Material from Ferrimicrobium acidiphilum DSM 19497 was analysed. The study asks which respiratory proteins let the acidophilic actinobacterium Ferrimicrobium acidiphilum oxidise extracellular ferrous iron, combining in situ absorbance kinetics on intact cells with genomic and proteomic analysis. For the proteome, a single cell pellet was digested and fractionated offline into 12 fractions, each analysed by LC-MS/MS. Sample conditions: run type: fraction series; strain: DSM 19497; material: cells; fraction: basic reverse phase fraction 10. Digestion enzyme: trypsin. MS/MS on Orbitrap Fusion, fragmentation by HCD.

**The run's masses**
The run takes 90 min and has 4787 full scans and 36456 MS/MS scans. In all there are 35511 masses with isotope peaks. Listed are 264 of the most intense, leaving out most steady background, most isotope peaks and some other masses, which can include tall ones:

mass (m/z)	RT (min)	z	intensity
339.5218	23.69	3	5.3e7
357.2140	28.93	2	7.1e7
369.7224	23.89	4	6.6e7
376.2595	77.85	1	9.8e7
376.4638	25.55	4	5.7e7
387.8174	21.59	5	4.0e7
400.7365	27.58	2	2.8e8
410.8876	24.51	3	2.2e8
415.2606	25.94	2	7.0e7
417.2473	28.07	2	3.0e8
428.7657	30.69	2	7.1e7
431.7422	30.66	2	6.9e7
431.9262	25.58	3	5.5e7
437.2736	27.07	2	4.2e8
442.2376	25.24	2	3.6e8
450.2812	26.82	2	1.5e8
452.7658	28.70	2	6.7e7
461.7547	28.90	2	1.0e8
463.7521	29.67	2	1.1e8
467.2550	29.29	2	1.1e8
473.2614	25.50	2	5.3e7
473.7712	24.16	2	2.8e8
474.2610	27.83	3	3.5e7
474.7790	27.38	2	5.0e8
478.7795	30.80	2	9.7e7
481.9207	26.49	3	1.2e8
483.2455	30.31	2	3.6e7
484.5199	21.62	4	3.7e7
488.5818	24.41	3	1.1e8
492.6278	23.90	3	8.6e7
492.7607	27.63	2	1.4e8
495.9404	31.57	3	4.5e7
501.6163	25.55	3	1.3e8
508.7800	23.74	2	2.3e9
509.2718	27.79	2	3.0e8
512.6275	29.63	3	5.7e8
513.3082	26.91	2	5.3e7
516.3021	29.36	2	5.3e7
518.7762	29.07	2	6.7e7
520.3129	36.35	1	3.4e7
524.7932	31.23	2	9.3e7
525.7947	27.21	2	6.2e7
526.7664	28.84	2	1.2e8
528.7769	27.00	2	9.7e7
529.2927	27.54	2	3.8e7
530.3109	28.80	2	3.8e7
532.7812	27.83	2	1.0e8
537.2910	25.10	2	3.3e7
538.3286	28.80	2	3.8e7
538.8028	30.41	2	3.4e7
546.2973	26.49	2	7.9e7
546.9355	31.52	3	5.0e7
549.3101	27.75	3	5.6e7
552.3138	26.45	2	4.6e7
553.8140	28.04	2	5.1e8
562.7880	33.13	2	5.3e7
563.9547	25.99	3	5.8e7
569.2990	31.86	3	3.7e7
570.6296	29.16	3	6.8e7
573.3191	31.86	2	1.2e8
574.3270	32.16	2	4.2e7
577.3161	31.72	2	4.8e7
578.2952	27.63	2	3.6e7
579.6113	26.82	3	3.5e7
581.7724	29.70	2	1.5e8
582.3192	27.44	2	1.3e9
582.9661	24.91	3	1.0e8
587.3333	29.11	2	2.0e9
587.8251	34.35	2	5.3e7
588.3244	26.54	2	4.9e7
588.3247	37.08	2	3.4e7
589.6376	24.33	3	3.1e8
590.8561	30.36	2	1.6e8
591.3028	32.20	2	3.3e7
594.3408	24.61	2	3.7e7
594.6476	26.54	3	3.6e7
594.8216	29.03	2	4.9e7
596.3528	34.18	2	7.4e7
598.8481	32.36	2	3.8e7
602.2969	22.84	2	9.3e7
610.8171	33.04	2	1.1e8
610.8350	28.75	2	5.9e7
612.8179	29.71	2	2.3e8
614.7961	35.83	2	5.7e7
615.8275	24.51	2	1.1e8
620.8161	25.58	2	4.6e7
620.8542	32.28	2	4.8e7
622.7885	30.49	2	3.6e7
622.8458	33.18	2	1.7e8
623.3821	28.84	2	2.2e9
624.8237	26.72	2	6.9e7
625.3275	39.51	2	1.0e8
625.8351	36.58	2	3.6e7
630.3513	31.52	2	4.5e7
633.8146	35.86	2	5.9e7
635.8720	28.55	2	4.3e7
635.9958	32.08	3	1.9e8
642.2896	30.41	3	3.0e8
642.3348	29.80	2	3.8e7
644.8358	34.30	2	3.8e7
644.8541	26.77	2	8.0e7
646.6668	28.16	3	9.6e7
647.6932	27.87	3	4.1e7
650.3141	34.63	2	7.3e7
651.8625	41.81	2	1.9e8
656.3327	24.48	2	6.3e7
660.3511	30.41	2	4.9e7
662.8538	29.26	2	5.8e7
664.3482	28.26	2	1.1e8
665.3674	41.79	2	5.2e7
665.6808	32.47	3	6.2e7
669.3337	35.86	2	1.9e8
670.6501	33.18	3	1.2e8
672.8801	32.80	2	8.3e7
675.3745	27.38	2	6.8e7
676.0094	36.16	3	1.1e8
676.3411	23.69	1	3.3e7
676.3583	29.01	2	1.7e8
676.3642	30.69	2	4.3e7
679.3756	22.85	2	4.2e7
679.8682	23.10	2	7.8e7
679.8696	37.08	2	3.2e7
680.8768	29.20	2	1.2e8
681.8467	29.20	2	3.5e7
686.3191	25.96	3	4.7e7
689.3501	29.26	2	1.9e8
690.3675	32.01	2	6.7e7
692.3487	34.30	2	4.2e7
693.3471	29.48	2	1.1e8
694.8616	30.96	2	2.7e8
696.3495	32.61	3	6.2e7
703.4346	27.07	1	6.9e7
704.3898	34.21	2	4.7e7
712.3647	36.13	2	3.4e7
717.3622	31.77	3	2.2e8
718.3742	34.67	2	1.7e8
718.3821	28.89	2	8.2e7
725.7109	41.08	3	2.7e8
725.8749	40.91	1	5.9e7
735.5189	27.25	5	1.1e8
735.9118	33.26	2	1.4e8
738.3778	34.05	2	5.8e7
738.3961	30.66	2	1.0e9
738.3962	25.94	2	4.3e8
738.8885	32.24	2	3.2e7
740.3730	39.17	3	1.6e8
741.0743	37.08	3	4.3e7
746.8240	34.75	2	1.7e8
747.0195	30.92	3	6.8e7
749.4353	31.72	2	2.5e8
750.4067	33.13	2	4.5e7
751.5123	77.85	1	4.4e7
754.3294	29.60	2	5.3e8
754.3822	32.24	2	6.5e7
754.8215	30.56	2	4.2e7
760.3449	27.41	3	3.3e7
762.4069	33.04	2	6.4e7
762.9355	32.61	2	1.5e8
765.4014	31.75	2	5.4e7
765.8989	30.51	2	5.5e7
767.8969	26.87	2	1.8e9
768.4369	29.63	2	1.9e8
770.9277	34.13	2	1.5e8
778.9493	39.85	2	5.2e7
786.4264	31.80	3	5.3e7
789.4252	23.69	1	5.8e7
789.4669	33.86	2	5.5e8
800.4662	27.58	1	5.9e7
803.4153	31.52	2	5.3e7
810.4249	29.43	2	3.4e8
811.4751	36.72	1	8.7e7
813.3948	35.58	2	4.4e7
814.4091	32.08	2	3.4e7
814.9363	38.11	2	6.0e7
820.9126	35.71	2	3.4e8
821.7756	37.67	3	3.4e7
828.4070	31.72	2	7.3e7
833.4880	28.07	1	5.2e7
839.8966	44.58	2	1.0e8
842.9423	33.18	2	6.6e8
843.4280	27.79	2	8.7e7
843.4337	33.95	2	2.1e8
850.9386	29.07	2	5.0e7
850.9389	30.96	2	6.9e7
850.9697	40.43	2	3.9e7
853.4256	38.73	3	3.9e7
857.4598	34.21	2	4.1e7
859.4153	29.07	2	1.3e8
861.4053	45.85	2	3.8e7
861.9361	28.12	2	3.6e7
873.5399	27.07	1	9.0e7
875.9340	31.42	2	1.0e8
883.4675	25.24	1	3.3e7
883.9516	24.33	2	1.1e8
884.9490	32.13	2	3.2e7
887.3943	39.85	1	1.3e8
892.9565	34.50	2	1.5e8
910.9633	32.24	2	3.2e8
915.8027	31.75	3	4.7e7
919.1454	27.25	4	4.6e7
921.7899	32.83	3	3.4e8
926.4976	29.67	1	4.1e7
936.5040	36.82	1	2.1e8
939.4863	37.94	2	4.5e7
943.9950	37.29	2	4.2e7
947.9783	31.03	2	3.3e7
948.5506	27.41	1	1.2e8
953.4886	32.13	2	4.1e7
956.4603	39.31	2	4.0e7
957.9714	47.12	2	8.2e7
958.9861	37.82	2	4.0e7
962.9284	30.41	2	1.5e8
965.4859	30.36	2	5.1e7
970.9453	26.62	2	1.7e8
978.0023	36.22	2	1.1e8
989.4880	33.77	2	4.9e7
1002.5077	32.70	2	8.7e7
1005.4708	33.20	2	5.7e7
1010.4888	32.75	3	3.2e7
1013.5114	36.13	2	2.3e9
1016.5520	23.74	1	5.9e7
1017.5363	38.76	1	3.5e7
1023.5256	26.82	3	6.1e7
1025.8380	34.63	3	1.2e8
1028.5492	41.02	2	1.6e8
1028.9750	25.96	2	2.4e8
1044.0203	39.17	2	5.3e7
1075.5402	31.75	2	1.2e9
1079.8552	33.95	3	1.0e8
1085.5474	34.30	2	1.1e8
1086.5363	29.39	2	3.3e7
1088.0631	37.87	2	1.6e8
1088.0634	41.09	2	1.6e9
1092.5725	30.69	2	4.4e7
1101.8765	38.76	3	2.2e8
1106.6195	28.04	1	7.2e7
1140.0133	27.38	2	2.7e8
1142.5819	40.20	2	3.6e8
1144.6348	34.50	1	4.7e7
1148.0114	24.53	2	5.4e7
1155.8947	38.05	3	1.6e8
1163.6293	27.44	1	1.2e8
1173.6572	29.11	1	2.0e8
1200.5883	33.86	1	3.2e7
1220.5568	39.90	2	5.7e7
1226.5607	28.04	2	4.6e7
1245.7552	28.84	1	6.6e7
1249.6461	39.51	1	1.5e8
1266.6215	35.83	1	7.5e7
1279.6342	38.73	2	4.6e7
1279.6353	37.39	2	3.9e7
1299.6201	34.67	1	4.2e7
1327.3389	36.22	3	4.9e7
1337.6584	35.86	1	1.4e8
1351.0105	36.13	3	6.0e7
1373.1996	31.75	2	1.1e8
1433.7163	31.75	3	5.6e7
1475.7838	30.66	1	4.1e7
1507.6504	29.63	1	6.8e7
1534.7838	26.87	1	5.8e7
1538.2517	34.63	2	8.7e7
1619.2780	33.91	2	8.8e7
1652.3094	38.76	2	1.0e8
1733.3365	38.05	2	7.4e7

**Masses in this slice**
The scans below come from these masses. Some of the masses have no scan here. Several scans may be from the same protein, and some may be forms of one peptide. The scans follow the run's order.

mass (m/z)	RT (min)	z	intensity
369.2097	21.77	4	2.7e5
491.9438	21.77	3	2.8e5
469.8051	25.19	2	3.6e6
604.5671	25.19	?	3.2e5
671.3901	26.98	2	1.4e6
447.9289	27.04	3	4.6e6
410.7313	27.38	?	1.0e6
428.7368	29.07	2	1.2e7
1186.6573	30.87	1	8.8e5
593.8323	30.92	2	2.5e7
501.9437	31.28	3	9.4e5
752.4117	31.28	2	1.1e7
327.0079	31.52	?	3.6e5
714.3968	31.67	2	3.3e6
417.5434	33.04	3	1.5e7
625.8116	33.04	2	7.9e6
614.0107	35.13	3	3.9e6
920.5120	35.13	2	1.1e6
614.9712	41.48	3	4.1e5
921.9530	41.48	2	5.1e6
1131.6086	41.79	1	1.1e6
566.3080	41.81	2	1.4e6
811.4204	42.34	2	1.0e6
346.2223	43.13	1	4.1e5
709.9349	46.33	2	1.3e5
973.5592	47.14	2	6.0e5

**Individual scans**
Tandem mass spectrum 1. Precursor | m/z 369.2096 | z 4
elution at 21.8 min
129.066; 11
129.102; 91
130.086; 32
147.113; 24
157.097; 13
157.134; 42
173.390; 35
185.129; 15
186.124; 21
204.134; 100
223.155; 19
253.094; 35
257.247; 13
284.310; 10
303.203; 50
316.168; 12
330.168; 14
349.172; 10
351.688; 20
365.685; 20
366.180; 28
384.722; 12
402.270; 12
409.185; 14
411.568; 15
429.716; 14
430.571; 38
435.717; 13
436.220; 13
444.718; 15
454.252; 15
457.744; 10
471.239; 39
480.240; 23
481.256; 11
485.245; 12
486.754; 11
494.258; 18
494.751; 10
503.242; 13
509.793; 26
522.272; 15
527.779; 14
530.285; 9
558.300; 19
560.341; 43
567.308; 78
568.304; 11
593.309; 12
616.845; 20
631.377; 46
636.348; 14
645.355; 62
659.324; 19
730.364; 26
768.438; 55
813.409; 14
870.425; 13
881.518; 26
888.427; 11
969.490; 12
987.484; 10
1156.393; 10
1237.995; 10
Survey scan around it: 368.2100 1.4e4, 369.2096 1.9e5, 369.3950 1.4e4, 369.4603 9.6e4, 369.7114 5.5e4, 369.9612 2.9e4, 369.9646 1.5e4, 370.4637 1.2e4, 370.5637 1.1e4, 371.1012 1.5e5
Hits:
1) LAGVDHIHAGTVVGK, 99%
Ions assigned: 129.066 -> int AG; 129.102 -> y1-H2O; 130.086 -> y1-NH3; 147.113 -> y1; 157.097 -> int GV; 157.134 -> a2; 185.129 -> b2; 186.124 -> y2-H2O; 204.134 -> y2; 253.094 -> int DH; 303.203 -> y3; 366.180 -> int DHI; 384.722 -> y8++; 402.270 -> y4; 409.185 -> int GVDH; 411.568 -> y12+++; 430.571 -> y13+++; 454.252 -> y14+++; 457.744 -> b9++; 509.793 -> y10++; 527.779 -> b11-H2O++; 558.300 -> y11-H2O++; 560.341 -> y6; 567.308 -> y11++; 593.309 -> b6; 616.845 -> y12++; 631.377 -> y7; 636.348 -> y13-H2O++; 645.355 -> y13++; 768.438 -> y8; 881.518 -> y9

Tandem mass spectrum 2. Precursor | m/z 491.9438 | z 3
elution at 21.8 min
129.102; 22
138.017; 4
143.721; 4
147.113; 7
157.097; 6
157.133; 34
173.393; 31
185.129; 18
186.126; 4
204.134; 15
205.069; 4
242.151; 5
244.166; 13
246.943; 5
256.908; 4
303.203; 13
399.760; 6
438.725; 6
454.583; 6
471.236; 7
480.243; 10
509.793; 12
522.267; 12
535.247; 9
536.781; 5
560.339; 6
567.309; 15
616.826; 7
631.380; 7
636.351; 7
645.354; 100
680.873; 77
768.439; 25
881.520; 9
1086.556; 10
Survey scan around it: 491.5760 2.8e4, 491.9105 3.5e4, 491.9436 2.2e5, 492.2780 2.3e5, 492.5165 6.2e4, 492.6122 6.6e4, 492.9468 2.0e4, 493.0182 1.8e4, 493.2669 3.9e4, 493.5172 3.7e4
Same neutral mass as scan 1, at another charge and at about the same time. Shared peaks include scan 1's y3, y6, y7, y8, y9, y10++, y11++ and y13++.
Hits:
1) LAGVDHIHAGTVVGK, 99%
Ions assigned: 129.102 -> y1-H2O; 147.113 -> y1; 157.097 -> int GV; 157.133 -> a2; 185.129 -> b2; 186.126 -> y2-H2O; 204.134 -> y2; 242.151 -> b3; 303.203 -> y3; 509.793 -> y10++; 536.781 -> b11++; 560.339 -> y6; 567.309 -> y11++; 631.380 -> y7; 636.351 -> y13-H2O++; 645.354 -> y13++; 680.873 -> y14++; 768.439 -> y8; 881.520 -> y9

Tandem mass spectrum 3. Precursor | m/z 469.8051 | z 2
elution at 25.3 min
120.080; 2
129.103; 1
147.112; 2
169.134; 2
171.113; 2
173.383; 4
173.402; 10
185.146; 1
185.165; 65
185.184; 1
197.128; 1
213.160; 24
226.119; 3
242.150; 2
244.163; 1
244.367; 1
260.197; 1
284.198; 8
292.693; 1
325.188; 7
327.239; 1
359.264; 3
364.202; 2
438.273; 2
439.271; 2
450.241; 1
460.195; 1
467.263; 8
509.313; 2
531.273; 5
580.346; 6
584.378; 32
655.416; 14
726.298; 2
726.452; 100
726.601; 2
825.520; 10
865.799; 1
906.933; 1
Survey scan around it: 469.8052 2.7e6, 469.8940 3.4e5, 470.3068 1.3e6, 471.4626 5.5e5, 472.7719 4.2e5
Hits: no peptide assigned

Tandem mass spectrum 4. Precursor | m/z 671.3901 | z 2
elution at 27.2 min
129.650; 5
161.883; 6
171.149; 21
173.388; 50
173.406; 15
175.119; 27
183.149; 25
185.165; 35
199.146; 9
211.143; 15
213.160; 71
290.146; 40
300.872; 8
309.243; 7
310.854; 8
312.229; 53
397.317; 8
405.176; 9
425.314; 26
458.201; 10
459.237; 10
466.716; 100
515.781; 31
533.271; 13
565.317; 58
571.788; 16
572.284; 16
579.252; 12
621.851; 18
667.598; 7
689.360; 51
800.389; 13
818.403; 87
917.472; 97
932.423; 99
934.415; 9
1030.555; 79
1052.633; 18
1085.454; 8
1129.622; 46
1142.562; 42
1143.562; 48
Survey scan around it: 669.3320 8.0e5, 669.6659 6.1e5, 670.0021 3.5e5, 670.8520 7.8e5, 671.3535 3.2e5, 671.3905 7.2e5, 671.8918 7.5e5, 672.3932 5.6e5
Hits:
1) VLVLVEGVKDDR, 99%
Ions assigned: 175.119 -> y1; 185.165 -> a2; 213.160 -> b2; 290.146 -> y2; 312.229 -> b3; 397.317 -> a4; 405.176 -> y3; 425.314 -> b4; 459.237 -> y8++; 515.781 -> y9++; 533.271 -> y4; 565.317 -> y10++; 621.851 -> y11++; 689.360 -> y6; 800.389 -> y7-H2O; 818.403 -> y7; 917.472 -> y8; 1030.555 -> y9; 1052.633 -> b10; 1129.622 -> y10

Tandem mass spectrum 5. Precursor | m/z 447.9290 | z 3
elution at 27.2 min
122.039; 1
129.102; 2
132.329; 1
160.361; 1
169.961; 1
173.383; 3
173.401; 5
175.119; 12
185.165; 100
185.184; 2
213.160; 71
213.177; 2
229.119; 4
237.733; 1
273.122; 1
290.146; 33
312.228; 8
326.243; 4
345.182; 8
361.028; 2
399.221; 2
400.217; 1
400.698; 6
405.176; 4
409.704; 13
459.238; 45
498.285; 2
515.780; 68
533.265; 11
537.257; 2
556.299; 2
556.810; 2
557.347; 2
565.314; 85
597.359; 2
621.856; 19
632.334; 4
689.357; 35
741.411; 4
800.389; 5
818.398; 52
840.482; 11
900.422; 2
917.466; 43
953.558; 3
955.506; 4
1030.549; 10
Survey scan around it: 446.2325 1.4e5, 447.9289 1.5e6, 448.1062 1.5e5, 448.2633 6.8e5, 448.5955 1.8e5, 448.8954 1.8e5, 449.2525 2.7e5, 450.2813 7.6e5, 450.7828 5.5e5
Same neutral mass as scan 4, in a different charge state and at about the same time. Shared peaks include that scan's y6, y7, y8, y8++, y9, y9++, y10++ and y11++.
Hits:
1) VLVLVEGVKDDR, 99%
Ions assigned: 175.119 -> y1; 185.165 -> a2; 213.160 -> b2; 229.119 -> int VE; 273.122 -> y2-NH3; 290.146 -> y2; 312.228 -> b3; 326.243 -> int LVL; 345.182 -> y6++; 399.221 -> int LVEG; 400.217 -> int GVKD; 400.698 -> y7-H2O++; 405.176 -> y3; 409.704 -> y7++; 459.238 -> y8++; 515.780 -> y9++; 533.265 -> y4; 565.314 -> y10++; 621.856 -> y11++; 632.334 -> y5; 689.357 -> y6; 800.389 -> y7-H2O; 818.398 -> y7; 917.466 -> y8; 1030.549 -> y9

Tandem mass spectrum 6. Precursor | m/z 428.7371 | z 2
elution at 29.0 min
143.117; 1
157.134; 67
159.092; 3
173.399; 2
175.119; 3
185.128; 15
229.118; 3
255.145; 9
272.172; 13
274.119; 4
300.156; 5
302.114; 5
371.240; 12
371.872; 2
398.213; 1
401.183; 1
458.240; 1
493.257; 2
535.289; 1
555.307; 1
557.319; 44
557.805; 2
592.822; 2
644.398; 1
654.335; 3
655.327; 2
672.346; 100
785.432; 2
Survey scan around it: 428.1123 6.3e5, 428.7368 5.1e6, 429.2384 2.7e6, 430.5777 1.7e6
Hits:
1) AIDWVPR, 99%
Ions assigned: 157.134 -> a2; 159.092 -> imm. W; 175.119 -> y1; 185.128 -> b2; 229.118 -> int ID; 255.145 -> y2-NH3; 272.172 -> y2; 274.119 -> int DW-CO; 300.156 -> b3; 302.114 -> int DW; 371.240 -> y3; 401.183 -> int DWV; 557.319 -> y4; 654.335 -> y5-H2O; 672.346 -> y5; 785.432 -> y6

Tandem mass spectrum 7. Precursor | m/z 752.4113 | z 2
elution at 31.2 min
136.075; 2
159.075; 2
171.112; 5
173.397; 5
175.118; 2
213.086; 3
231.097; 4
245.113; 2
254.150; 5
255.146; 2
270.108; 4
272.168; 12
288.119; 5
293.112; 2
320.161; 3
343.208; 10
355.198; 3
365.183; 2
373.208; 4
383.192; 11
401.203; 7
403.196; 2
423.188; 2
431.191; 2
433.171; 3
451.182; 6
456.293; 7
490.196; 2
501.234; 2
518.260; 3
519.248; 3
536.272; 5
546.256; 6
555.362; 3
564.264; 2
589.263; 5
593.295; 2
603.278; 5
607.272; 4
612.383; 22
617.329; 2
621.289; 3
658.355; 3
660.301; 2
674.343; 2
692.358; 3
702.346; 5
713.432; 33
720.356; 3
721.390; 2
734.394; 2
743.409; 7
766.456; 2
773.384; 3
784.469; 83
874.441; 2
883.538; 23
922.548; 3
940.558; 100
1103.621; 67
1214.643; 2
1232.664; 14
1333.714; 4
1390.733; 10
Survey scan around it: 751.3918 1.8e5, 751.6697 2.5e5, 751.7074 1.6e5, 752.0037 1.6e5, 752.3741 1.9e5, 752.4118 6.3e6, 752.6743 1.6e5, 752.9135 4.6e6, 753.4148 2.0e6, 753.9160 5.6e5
Hits:
1) IGTEYGVATGVLAPR, 99%
Ions assigned: 136.075 -> imm. Y; 159.075 -> int GT; 171.112 -> b2; 175.118 -> y1; 213.086 -> int TE-H2O; 231.097 -> int TE; 254.150 -> b3-H2O; 255.146 -> y2-NH3; 270.108 -> int GTE-H2O; 272.168 -> y2; 288.119 -> int GTE; 293.112 -> int EY; 320.161 -> int YGV; 343.208 -> y3; 373.208 -> a4; 383.192 -> b4-H2O; 401.203 -> b4; 451.182 -> int GTEY; 456.293 -> y4; 536.272 -> a5; 546.256 -> b5-H2O; 555.362 -> y5; 564.264 -> b5; 593.295 -> a6; 603.278 -> b6-H2O; 612.383 -> y6; 621.289 -> b6; 658.355 -> y13-H2O++; 692.358 -> a7; 702.346 -> b7-H2O; 713.432 -> y7; 720.356 -> b7; 743.409 -> precursor-H2O++; 766.456 -> y8-H2O; 773.384 -> b8-H2O; 784.469 -> y8; 883.538 -> y9; 922.548 -> y10-H2O; 940.558 -> y10; 1103.621 -> y11; 1214.643 -> b13-H2O; 1333.714 -> y13; 1390.733 -> y14

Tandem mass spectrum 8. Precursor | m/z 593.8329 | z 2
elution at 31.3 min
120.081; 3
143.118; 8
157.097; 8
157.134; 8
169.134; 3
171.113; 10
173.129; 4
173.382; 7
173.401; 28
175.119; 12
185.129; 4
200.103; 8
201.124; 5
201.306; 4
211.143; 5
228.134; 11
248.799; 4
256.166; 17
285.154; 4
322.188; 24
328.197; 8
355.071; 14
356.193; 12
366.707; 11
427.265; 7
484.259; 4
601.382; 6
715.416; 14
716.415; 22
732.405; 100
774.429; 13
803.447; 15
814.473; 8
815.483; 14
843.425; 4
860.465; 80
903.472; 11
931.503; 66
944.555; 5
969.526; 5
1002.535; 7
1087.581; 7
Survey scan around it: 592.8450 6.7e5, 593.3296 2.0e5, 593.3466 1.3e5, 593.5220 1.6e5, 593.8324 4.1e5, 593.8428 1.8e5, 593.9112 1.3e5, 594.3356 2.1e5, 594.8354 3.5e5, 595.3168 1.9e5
Hits:
1) VGVAGAPVVDFR, 99%
Ions assigned: 120.081 -> imm. F; 143.118 -> int VA-CO; 157.097 -> b2; 171.113 -> int VA; 175.119 -> y1; 200.103 -> int AGA; 228.134 -> int GVA; 256.166 -> b3; 285.154 -> int GVAG; 322.188 -> y2; 366.707 -> y6++; 732.405 -> y6; 803.447 -> y7; 860.465 -> y8; 931.503 -> y9; 1087.581 -> y11

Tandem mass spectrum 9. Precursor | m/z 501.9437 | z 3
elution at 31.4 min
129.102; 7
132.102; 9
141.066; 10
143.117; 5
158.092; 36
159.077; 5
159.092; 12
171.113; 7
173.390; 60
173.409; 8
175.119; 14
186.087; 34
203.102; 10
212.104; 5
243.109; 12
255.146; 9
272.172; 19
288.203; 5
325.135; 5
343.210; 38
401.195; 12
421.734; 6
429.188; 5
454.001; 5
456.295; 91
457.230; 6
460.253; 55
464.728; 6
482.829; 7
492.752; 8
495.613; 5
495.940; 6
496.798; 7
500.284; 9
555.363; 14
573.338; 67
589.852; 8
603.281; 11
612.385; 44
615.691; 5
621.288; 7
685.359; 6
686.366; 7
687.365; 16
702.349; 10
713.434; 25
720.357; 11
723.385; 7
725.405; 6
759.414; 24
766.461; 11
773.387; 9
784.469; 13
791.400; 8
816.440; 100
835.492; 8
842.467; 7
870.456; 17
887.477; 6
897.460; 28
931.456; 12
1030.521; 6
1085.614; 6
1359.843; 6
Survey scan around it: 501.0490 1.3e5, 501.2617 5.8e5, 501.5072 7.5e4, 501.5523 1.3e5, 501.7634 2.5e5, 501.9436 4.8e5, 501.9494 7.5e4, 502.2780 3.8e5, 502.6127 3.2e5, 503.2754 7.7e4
Same neutral mass as scan 7, at another charge and at about the same time. Shared peaks include that scan's y1, y2, y3, y4, y5, y6, y7 and y8.
Hits:
1) IGTEYGVATGVLAPR, 99%
Ions assigned: 141.066 -> int GT-H2O; 143.117 -> a2; 158.092 -> y1-NH3; 159.077 -> int GT; 171.113 -> b2; 175.119 -> y1; 255.146 -> y2-NH3; 272.172 -> y2; 343.210 -> y3; 456.295 -> y4; 495.940 -> precursor-H2O+++; 555.363 -> y5; 603.281 -> b6-H2O; 612.385 -> y6; 621.288 -> b6; 687.365 -> y14-NH3++; 702.349 -> b7-H2O; 713.434 -> y7; 720.357 -> b7; 766.461 -> y8-H2O; 773.387 -> b8-H2O; 784.469 -> y8; 791.400 -> b8; 931.456 -> b10-H2O; 1030.521 -> b11-H2O; 1085.614 -> y11-H2O
Probably mixed in: NAGWLGLDR (2+, m/z 501.26): 186.087 -> b2; 243.109 -> b3; 429.188 -> b4; 460.253 -> y4; 573.338 -> y5; 759.414 -> y6; 816.440 -> y7; 887.477 -> y8

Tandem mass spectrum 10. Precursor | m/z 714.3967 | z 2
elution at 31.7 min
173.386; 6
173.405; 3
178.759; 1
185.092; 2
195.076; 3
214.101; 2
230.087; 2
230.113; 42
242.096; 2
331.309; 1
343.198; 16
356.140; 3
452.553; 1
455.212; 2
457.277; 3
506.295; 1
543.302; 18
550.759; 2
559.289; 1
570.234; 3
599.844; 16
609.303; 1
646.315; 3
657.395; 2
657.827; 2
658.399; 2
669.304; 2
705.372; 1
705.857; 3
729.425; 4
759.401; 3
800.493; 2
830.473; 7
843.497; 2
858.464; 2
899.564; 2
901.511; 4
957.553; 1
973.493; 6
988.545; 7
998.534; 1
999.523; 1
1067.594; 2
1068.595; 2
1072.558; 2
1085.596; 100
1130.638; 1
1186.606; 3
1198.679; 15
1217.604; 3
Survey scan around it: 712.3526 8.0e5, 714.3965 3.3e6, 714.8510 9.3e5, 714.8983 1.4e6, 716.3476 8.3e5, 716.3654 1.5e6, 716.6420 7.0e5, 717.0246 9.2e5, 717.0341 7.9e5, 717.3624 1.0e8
Hits:
1) TQLPSATADVLGVR, 99%
Ions assigned: 185.092 -> int PS; 230.113 -> b2; 343.198 -> b3; 543.302 -> y11++; 599.844 -> y12++; 729.425 -> y7; 830.473 -> y8; 901.511 -> y9; 988.545 -> y10; 1067.594 -> y11-H2O; 1068.595 -> y11-H2O iso1; 1085.596 -> y11; 1198.679 -> y12

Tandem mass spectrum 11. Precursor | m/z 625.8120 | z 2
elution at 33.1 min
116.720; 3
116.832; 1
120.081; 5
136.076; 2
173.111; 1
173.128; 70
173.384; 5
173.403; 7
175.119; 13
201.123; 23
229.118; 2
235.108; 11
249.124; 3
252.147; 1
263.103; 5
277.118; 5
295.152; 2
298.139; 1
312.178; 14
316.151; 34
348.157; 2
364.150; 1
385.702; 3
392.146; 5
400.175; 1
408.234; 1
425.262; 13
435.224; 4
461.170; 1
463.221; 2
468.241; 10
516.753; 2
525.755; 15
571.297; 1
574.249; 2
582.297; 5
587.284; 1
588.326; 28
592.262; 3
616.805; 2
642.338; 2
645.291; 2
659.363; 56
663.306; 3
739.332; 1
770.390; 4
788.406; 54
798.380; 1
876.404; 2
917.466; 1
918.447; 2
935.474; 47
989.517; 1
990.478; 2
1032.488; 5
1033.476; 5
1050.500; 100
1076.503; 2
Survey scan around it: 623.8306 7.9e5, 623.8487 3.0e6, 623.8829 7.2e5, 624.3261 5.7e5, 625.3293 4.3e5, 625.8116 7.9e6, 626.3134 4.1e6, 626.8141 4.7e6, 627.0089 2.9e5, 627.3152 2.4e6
Hits:
1) SLDFEAYLHR, 99%
Ions assigned: 120.081 -> imm. F; 136.076 -> imm. Y; 173.128 -> a2; 175.119 -> y1; 201.123 -> b2; 229.118 -> int LD; 235.108 -> int AY; 249.124 -> int FE-CO; 263.103 -> int DF; 277.118 -> int FE; 295.152 -> y2-NH3; 298.139 -> b3-H2O; 312.178 -> y2; 316.151 -> b3; 348.157 -> int FEA; 364.150 -> int EAY; 385.702 -> y6-H2O++; 392.146 -> int DFE; 408.234 -> y3-NH3; 425.262 -> y3; 435.224 -> a4; 463.221 -> b4; 468.241 -> y7++; 516.753 -> y8-H2O++; 525.755 -> y8++; 571.297 -> y4-NH3; 574.249 -> b5-H2O; 582.297 -> y9++; 588.326 -> y4; 592.262 -> b5; 616.805 -> precursor-H2O++; 642.338 -> y5-NH3; 645.291 -> b6-H2O; 659.363 -> y5; 770.390 -> y6-H2O; 788.406 -> y6; 917.466 -> y7-H2O; 918.447 -> y7-NH3; 935.474 -> y7; 1032.488 -> y8-H2O; 1033.476 -> y8-NH3; 1050.500 -> y8; 1076.503 -> b9

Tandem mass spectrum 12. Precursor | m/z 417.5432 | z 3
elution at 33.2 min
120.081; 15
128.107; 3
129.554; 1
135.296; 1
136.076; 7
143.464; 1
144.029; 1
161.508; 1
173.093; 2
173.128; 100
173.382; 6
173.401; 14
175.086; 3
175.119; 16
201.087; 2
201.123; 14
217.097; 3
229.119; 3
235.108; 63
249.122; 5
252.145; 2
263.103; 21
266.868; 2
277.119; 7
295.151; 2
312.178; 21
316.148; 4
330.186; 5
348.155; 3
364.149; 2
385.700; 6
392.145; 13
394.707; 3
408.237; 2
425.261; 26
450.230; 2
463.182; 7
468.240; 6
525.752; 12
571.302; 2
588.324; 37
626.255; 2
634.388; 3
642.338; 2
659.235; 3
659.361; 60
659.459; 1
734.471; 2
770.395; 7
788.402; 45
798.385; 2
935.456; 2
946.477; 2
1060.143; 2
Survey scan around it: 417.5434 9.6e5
Same neutral mass as scan 11, at another charge and at about the same time. The peaks in common include scan 11's y1, y2, y3, y4, y5, y6, y7++ and y8++.
Hits:
1) SLDFEAYLHR, 99%
Ions assigned: 120.081 -> imm. F; 136.076 -> imm. Y; 173.093 -> int EA-CO; 173.128 -> a2; 175.119 -> y1; 201.087 -> int EA; 201.123 -> b2; 229.119 -> int LD; 235.108 -> int AY; 249.122 -> int FE-CO; 263.103 -> int DF; 277.119 -> int FE; 295.151 -> y2-NH3; 312.178 -> y2; 316.148 -> b3; 330.186 -> y5++; 348.155 -> int FEA; 364.149 -> int EAY; 385.700 -> y6-H2O++; 392.145 -> int DFE; 394.707 -> y6++; 408.237 -> y3-NH3; 425.261 -> y3; 463.182 -> int DFEA; 468.240 -> y7++; 525.752 -> y8++; 571.302 -> y4-NH3; 588.324 -> y4; 642.338 -> y5-NH3; 659.361 -> y5; 770.395 -> y6-H2O; 788.402 -> y6

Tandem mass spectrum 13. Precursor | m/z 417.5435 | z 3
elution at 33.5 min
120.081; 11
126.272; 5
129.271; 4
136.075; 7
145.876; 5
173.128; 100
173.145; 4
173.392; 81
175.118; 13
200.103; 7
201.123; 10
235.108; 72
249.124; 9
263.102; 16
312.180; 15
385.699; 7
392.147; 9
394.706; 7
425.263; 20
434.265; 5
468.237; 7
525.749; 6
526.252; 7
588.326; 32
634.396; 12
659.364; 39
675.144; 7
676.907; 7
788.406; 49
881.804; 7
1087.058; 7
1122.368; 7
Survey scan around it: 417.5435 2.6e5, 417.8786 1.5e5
Same neutral mass as scan 11, at another charge and at about the same time. Shared peaks include scan 11's y1, y2, y3, y4, y5, y6, y7++ and y8++.
Hits:
1) SLDFEAYLHR, 99%
Ions assigned: 120.081 -> imm. F; 136.075 -> imm. Y; 173.128 -> a2; 175.118 -> y1; 201.123 -> b2; 235.108 -> int AY; 263.102 -> int DF; 312.180 -> y2; 385.699 -> y6-H2O++; 392.147 -> int DFE; 394.706 -> y6++; 425.263 -> y3; 468.237 -> y7++; 525.749 -> y8++; 526.252 -> y8++ iso1; 588.326 -> y4; 659.364 -> y5; 788.406 -> y6

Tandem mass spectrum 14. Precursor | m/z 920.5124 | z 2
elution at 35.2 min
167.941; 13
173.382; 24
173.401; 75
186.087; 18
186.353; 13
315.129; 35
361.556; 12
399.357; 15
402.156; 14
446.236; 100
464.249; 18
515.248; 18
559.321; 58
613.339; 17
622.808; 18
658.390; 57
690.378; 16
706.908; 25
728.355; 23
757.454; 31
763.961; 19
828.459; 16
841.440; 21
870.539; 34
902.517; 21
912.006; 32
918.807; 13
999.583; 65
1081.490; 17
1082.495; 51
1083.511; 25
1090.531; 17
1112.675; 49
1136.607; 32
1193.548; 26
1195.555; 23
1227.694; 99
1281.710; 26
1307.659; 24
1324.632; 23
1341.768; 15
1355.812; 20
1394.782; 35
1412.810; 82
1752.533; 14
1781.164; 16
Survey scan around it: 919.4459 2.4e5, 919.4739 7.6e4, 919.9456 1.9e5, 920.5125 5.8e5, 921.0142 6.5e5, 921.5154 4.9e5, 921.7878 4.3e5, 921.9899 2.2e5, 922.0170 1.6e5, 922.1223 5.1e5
Hits:
1) ANELGKDIELVVLPSSR, 99%
Ions assigned: 186.087 -> b2; 315.129 -> b3; 446.236 -> y4; 559.321 -> y5; 658.390 -> y6; 706.908 -> y13++; 728.355 -> b7; 757.454 -> y7; 841.440 -> b8; 870.539 -> y8; 912.006 -> precursor-NH3++; 999.583 -> y9; 1112.675 -> y10; 1227.694 -> y11; 1281.710 -> b12; 1394.782 -> b13; 1412.810 -> y13

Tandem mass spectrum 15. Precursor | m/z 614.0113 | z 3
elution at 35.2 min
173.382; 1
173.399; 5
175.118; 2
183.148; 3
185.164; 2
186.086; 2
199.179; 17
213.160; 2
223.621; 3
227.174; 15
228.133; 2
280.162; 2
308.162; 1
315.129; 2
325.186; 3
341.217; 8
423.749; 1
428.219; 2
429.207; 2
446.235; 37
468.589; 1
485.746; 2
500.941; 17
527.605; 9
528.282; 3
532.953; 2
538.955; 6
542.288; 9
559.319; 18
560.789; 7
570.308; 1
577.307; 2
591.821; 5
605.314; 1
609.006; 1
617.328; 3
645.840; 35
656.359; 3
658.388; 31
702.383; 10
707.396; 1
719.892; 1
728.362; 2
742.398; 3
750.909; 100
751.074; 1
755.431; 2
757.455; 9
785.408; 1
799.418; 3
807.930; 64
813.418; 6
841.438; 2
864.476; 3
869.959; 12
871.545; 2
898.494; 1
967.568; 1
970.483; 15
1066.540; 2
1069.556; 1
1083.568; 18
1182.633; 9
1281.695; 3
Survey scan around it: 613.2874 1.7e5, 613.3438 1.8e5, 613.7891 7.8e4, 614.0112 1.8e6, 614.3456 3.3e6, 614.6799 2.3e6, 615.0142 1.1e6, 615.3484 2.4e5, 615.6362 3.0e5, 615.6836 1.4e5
Same neutral mass as scan 14, in a different charge state and at about the same time. Recurring here: that scan's b3, b7, b8, b12, y4, y5, y6 and y7.
Hits:
1) ANELGKDIELVVLPSSR, 99%
Ions assigned: 175.118 -> y1; 186.086 -> b2; 223.621 -> y4++; 280.162 -> y5++; 315.129 -> b3; 428.219 -> b4; 429.207 -> y4-NH3; 446.235 -> y4; 485.746 -> b9++; 542.288 -> b10++; 559.319 -> y5; 591.821 -> b11++; 658.388 -> y6; 728.362 -> b7; 757.455 -> y7; 841.438 -> b8; 970.483 -> b9; 1066.540 -> b10-NH3; 1083.568 -> b10; 1182.633 -> b11; 1281.695 -> b12

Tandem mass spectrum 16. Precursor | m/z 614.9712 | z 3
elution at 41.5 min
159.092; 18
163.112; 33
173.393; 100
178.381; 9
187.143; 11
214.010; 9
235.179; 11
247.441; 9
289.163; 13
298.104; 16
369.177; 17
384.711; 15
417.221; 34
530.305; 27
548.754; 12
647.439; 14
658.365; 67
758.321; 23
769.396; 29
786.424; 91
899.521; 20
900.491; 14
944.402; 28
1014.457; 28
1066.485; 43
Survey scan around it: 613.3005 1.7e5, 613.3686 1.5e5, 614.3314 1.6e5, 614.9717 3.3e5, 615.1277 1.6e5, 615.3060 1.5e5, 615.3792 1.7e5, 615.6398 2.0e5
Hits:
1) EGEVDLDWLQQLQNR, 99%
Ions assigned: 159.092 -> imm. W; 289.163 -> y2; 298.104 -> b3-H2O; 417.221 -> y3; 530.305 -> y4; 658.365 -> y5; 758.321 -> b7; 769.396 -> y6-NH3; 786.424 -> y6; 944.402 -> b8

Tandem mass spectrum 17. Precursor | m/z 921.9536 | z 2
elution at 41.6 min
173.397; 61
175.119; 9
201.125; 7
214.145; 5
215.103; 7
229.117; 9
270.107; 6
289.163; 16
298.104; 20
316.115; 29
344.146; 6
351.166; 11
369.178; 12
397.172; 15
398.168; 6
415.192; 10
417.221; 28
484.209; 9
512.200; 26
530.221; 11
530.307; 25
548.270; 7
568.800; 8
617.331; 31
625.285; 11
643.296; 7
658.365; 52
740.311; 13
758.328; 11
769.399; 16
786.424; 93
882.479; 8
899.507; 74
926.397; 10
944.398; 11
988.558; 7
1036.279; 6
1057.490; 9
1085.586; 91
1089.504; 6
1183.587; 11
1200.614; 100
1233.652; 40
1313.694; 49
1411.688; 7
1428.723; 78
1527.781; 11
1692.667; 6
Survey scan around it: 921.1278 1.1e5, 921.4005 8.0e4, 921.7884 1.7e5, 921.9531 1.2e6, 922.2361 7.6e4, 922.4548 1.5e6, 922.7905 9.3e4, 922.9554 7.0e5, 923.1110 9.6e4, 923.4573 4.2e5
Same neutral mass as scan 16, at another charge and at about the same time. Recurring here: scan 16's b7, b8, y2, y3, y4, y5 and y6.
Hits:
1) EGEVDLDWLQQLQNR, 99%
Ions assigned: 175.119 -> y1; 201.125 -> int EV-CO; 215.103 -> int VD; 229.117 -> int EV; 289.163 -> y2; 298.104 -> b3-H2O; 316.115 -> b3; 344.146 -> int EVD; 397.172 -> b4-H2O; 417.221 -> y3; 512.200 -> b5-H2O; 530.221 -> int DLDW; 530.307 -> y4; 625.285 -> b6-H2O; 643.296 -> b6; 658.365 -> y5; 740.311 -> b7-H2O; 758.328 -> b7; 769.399 -> y6-NH3; 786.424 -> y6; 882.479 -> y7-NH3; 899.507 -> y7; 926.397 -> b8-H2O; 944.398 -> b8; 1057.490 -> b9; 1085.586 -> y8; 1183.587 -> y9-NH3; 1200.614 -> y9; 1313.694 -> y10; 1411.688 -> y11-NH3; 1428.723 -> y11; 1527.781 -> y12

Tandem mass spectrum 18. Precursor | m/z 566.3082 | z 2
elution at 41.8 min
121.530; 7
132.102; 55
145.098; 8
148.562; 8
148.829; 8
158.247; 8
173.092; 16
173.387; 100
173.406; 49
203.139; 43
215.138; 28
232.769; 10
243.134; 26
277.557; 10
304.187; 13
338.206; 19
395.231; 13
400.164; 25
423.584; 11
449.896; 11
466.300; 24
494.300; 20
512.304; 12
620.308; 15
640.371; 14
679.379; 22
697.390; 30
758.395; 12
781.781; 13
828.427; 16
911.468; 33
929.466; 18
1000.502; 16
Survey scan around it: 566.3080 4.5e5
Hits:
1) ELLGVQGMTAL, 99%
Ions assigned: 132.102 -> y1; 145.098 -> int TA-CO; 173.092 -> int TA; 203.139 -> y2; 215.138 -> a2; 243.134 -> b2; 304.187 -> y3; 338.206 -> b3-H2O; 395.231 -> b4-H2O; 494.300 -> b5-H2O; 512.304 -> b5; 620.308 -> y6; 640.371 -> b6; 679.379 -> b7-H2O; 697.390 -> b7; 758.395 -> y8-H2O; 828.427 -> b8; 911.468 -> b9-H2O; 929.466 -> b9; 1000.502 -> b10

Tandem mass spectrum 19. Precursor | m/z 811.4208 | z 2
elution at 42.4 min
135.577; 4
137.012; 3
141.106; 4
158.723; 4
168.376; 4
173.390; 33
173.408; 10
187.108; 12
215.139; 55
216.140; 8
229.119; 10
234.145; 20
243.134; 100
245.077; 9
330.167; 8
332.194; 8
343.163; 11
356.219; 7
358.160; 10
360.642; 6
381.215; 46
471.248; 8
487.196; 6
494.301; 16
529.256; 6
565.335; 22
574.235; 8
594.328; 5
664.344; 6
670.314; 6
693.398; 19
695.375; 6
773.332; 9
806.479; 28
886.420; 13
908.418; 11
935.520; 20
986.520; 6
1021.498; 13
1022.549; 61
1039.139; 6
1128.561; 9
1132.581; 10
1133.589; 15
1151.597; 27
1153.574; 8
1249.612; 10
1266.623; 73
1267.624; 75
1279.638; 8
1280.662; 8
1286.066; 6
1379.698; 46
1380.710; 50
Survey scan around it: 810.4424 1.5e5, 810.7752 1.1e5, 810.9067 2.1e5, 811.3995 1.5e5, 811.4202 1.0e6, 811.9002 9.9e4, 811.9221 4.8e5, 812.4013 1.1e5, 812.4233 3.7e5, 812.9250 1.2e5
Hits:
1) LEIDESELQAIFSK, 99%
Ions assigned: 215.139 -> a2; 229.119 -> int ID; 234.145 -> y2; 243.134 -> b2; 245.077 -> int DE; 330.167 -> int SEL; 356.219 -> b3; 358.160 -> int EID; 381.215 -> y3; 471.248 -> b4; 494.301 -> y4; 565.335 -> y5; 693.398 -> y6; 806.479 -> y7; 935.520 -> y8; 1022.549 -> y9; 1133.589 -> y10-H2O; 1151.597 -> y10; 1266.623 -> y11; 1267.624 -> y11 iso1; 1379.698 -> y12; 1380.710 -> y12 iso1

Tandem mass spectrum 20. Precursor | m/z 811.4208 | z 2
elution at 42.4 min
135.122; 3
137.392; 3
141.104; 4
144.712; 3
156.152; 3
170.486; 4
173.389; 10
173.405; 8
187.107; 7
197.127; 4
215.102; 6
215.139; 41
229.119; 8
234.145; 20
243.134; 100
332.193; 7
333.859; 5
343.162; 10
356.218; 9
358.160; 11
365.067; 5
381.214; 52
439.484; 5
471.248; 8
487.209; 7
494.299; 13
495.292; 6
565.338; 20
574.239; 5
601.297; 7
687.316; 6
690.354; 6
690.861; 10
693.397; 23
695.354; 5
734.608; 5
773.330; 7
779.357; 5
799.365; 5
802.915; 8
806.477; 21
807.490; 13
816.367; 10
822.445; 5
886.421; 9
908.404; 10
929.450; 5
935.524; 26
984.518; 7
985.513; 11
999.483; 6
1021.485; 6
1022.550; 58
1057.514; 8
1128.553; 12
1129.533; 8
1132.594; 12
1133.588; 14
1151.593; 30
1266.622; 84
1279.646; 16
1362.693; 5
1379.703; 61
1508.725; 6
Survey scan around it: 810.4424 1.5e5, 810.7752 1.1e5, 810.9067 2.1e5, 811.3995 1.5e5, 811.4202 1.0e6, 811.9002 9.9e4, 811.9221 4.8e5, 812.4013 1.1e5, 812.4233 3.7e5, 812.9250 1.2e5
Same precursor as scan 19 and at about the same time. The peaks in common include scan 19's y5, y6, y7, y8, y9, y10, y11 and y12.
Hits:
1) LEIDESELQAIFSK, 99%
Ions assigned: 215.139 -> a2; 229.119 -> int ID; 234.145 -> y2; 243.134 -> b2; 356.218 -> b3; 358.160 -> int EID; 381.214 -> y3; 471.248 -> b4; 494.299 -> y4; 565.338 -> y5; 687.316 -> b6; 690.354 -> y12++; 690.861 -> y12++ iso1; 693.397 -> y6; 802.915 -> precursor-NH3++; 806.477 -> y7; 816.367 -> b7; 929.450 -> b8; 935.524 -> y8; 1022.550 -> y9; 1057.514 -> b9; 1128.553 -> b10; 1133.588 -> y10-H2O; 1151.593 -> y10; 1266.622 -> y11; 1362.693 -> y12-NH3; 1379.703 -> y12; 1508.725 -> y13

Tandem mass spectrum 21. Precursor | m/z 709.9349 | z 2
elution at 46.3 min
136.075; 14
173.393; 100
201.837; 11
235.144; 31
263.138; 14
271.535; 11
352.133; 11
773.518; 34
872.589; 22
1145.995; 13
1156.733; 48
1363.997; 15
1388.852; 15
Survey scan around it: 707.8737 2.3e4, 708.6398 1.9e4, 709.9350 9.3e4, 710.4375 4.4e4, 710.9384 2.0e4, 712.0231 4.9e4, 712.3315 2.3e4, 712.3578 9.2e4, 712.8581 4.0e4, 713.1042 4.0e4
Hits:
1) YVGNLVSLLVTLK, 90%
Ions assigned: 136.075 -> imm. Y; 235.144 -> a2; 263.138 -> b2; 773.518 -> y7; 872.589 -> y8; 1156.733 -> y11

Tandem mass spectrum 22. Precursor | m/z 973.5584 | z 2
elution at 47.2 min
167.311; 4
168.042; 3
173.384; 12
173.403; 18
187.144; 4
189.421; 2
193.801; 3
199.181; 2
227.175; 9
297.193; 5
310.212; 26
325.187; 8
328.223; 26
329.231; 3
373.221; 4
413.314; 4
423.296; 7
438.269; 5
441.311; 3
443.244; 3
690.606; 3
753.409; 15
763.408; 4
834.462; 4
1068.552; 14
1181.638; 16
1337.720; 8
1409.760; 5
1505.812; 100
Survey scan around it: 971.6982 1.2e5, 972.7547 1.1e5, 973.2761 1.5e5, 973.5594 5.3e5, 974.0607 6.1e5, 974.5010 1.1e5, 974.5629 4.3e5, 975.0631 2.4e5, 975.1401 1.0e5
Hits:
1) LLTIPAGVISFANYLPTR, 99%
Ions assigned: 199.181 -> a2; 227.175 -> b2; 310.212 -> b3-H2O; 325.187 -> int PAGV; 328.223 -> b3; 373.221 -> y3; 413.314 -> a4; 423.296 -> b4-H2O; 438.269 -> int PAGVI; 441.311 -> b4; 753.409 -> y14++; 763.408 -> y6; 834.462 -> y7; 1068.552 -> y9; 1181.638 -> y10; 1337.720 -> y12; 1505.812 -> y14

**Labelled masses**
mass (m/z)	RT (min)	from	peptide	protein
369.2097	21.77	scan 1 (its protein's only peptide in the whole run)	LAGVDHIHAGTVVGK	cbbL (rests on one peptide)
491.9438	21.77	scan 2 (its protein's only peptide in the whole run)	LAGVDHIHAGTVVGK	cbbL (rests on one peptide)
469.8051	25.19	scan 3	unknown	-
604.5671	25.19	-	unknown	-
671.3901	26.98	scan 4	VLVLVEGVKDDR	Mycothiol-dependent maleylpyruvate isomerase metal-binding domain-containing protein (A0A0D8FV24)
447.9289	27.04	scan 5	VLVLVEGVKDDR	Mycothiol-dependent maleylpyruvate isomerase metal-binding domain-containing protein (A0A0D8FV24)
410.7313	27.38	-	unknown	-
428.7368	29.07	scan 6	AIDWVPR	sigD
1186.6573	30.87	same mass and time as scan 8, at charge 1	VGVAGAPVVDFR	ptpA2
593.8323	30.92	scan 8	VGVAGAPVVDFR	ptpA2
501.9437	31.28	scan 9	IGTEYGVATGVLAPR	ptpA2
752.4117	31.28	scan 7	IGTEYGVATGVLAPR	ptpA2
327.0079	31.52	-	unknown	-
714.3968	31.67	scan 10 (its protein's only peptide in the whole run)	TQLPSATADVLGVR	ltaA (rests on one peptide)
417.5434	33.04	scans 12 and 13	SLDFEAYLHR	ptpA2
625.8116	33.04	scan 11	SLDFEAYLHR	ptpA2
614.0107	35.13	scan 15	ANELGKDIELVVLPSSR	ptpA2
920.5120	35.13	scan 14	ANELGKDIELVVLPSSR	ptpA2
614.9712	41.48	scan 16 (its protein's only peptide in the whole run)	EGEVDLDWLQQLQNR	Uncharacterized protein (A0A0D8FYP2) (rests on one peptide)
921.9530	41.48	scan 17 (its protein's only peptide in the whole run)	EGEVDLDWLQQLQNR	Uncharacterized protein (A0A0D8FYP2) (rests on one peptide)
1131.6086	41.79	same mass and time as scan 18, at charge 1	ELLGVQGMTAL	ptpA2
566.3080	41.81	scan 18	ELLGVQGMTAL	ptpA2
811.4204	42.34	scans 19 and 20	LEIDESELQAIFSK	sigD
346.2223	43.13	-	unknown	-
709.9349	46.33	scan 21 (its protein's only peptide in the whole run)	YVGNLVSLLVTLK	argH (rests on one peptide)
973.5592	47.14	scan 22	LLTIPAGVISFANYLPTR	Mycothiol-dependent maleylpyruvate isomerase metal-binding domain-containing protein (A0A0D8FV24)

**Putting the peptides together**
- Scans 4, 5 and 22: 2 peptides of Mycothiol-dependent maleylpyruvate isomerase metal-binding domain-containing protein (FEAC_10600, A0A0D8FV24). These scans cover residues 121-150 of its 214 residues.
- Scans 6, 19 and 20: 2 peptides of RNA polymerase sigma-D factor (sigD, A0A0D8FVY2). These scans cover residues 95-101 and 134-147 of its 253 residues.
- Scans 7, 8, 9, 11, 12, 13, 14, 15 and 18: 5 peptides of Prolyl tripeptidyl peptidase (ptpA2, A0A0D8FVB9). These scans cover residues 348-358, 384-398, 516-525, 578-589 and 649-665 of its 697 residues.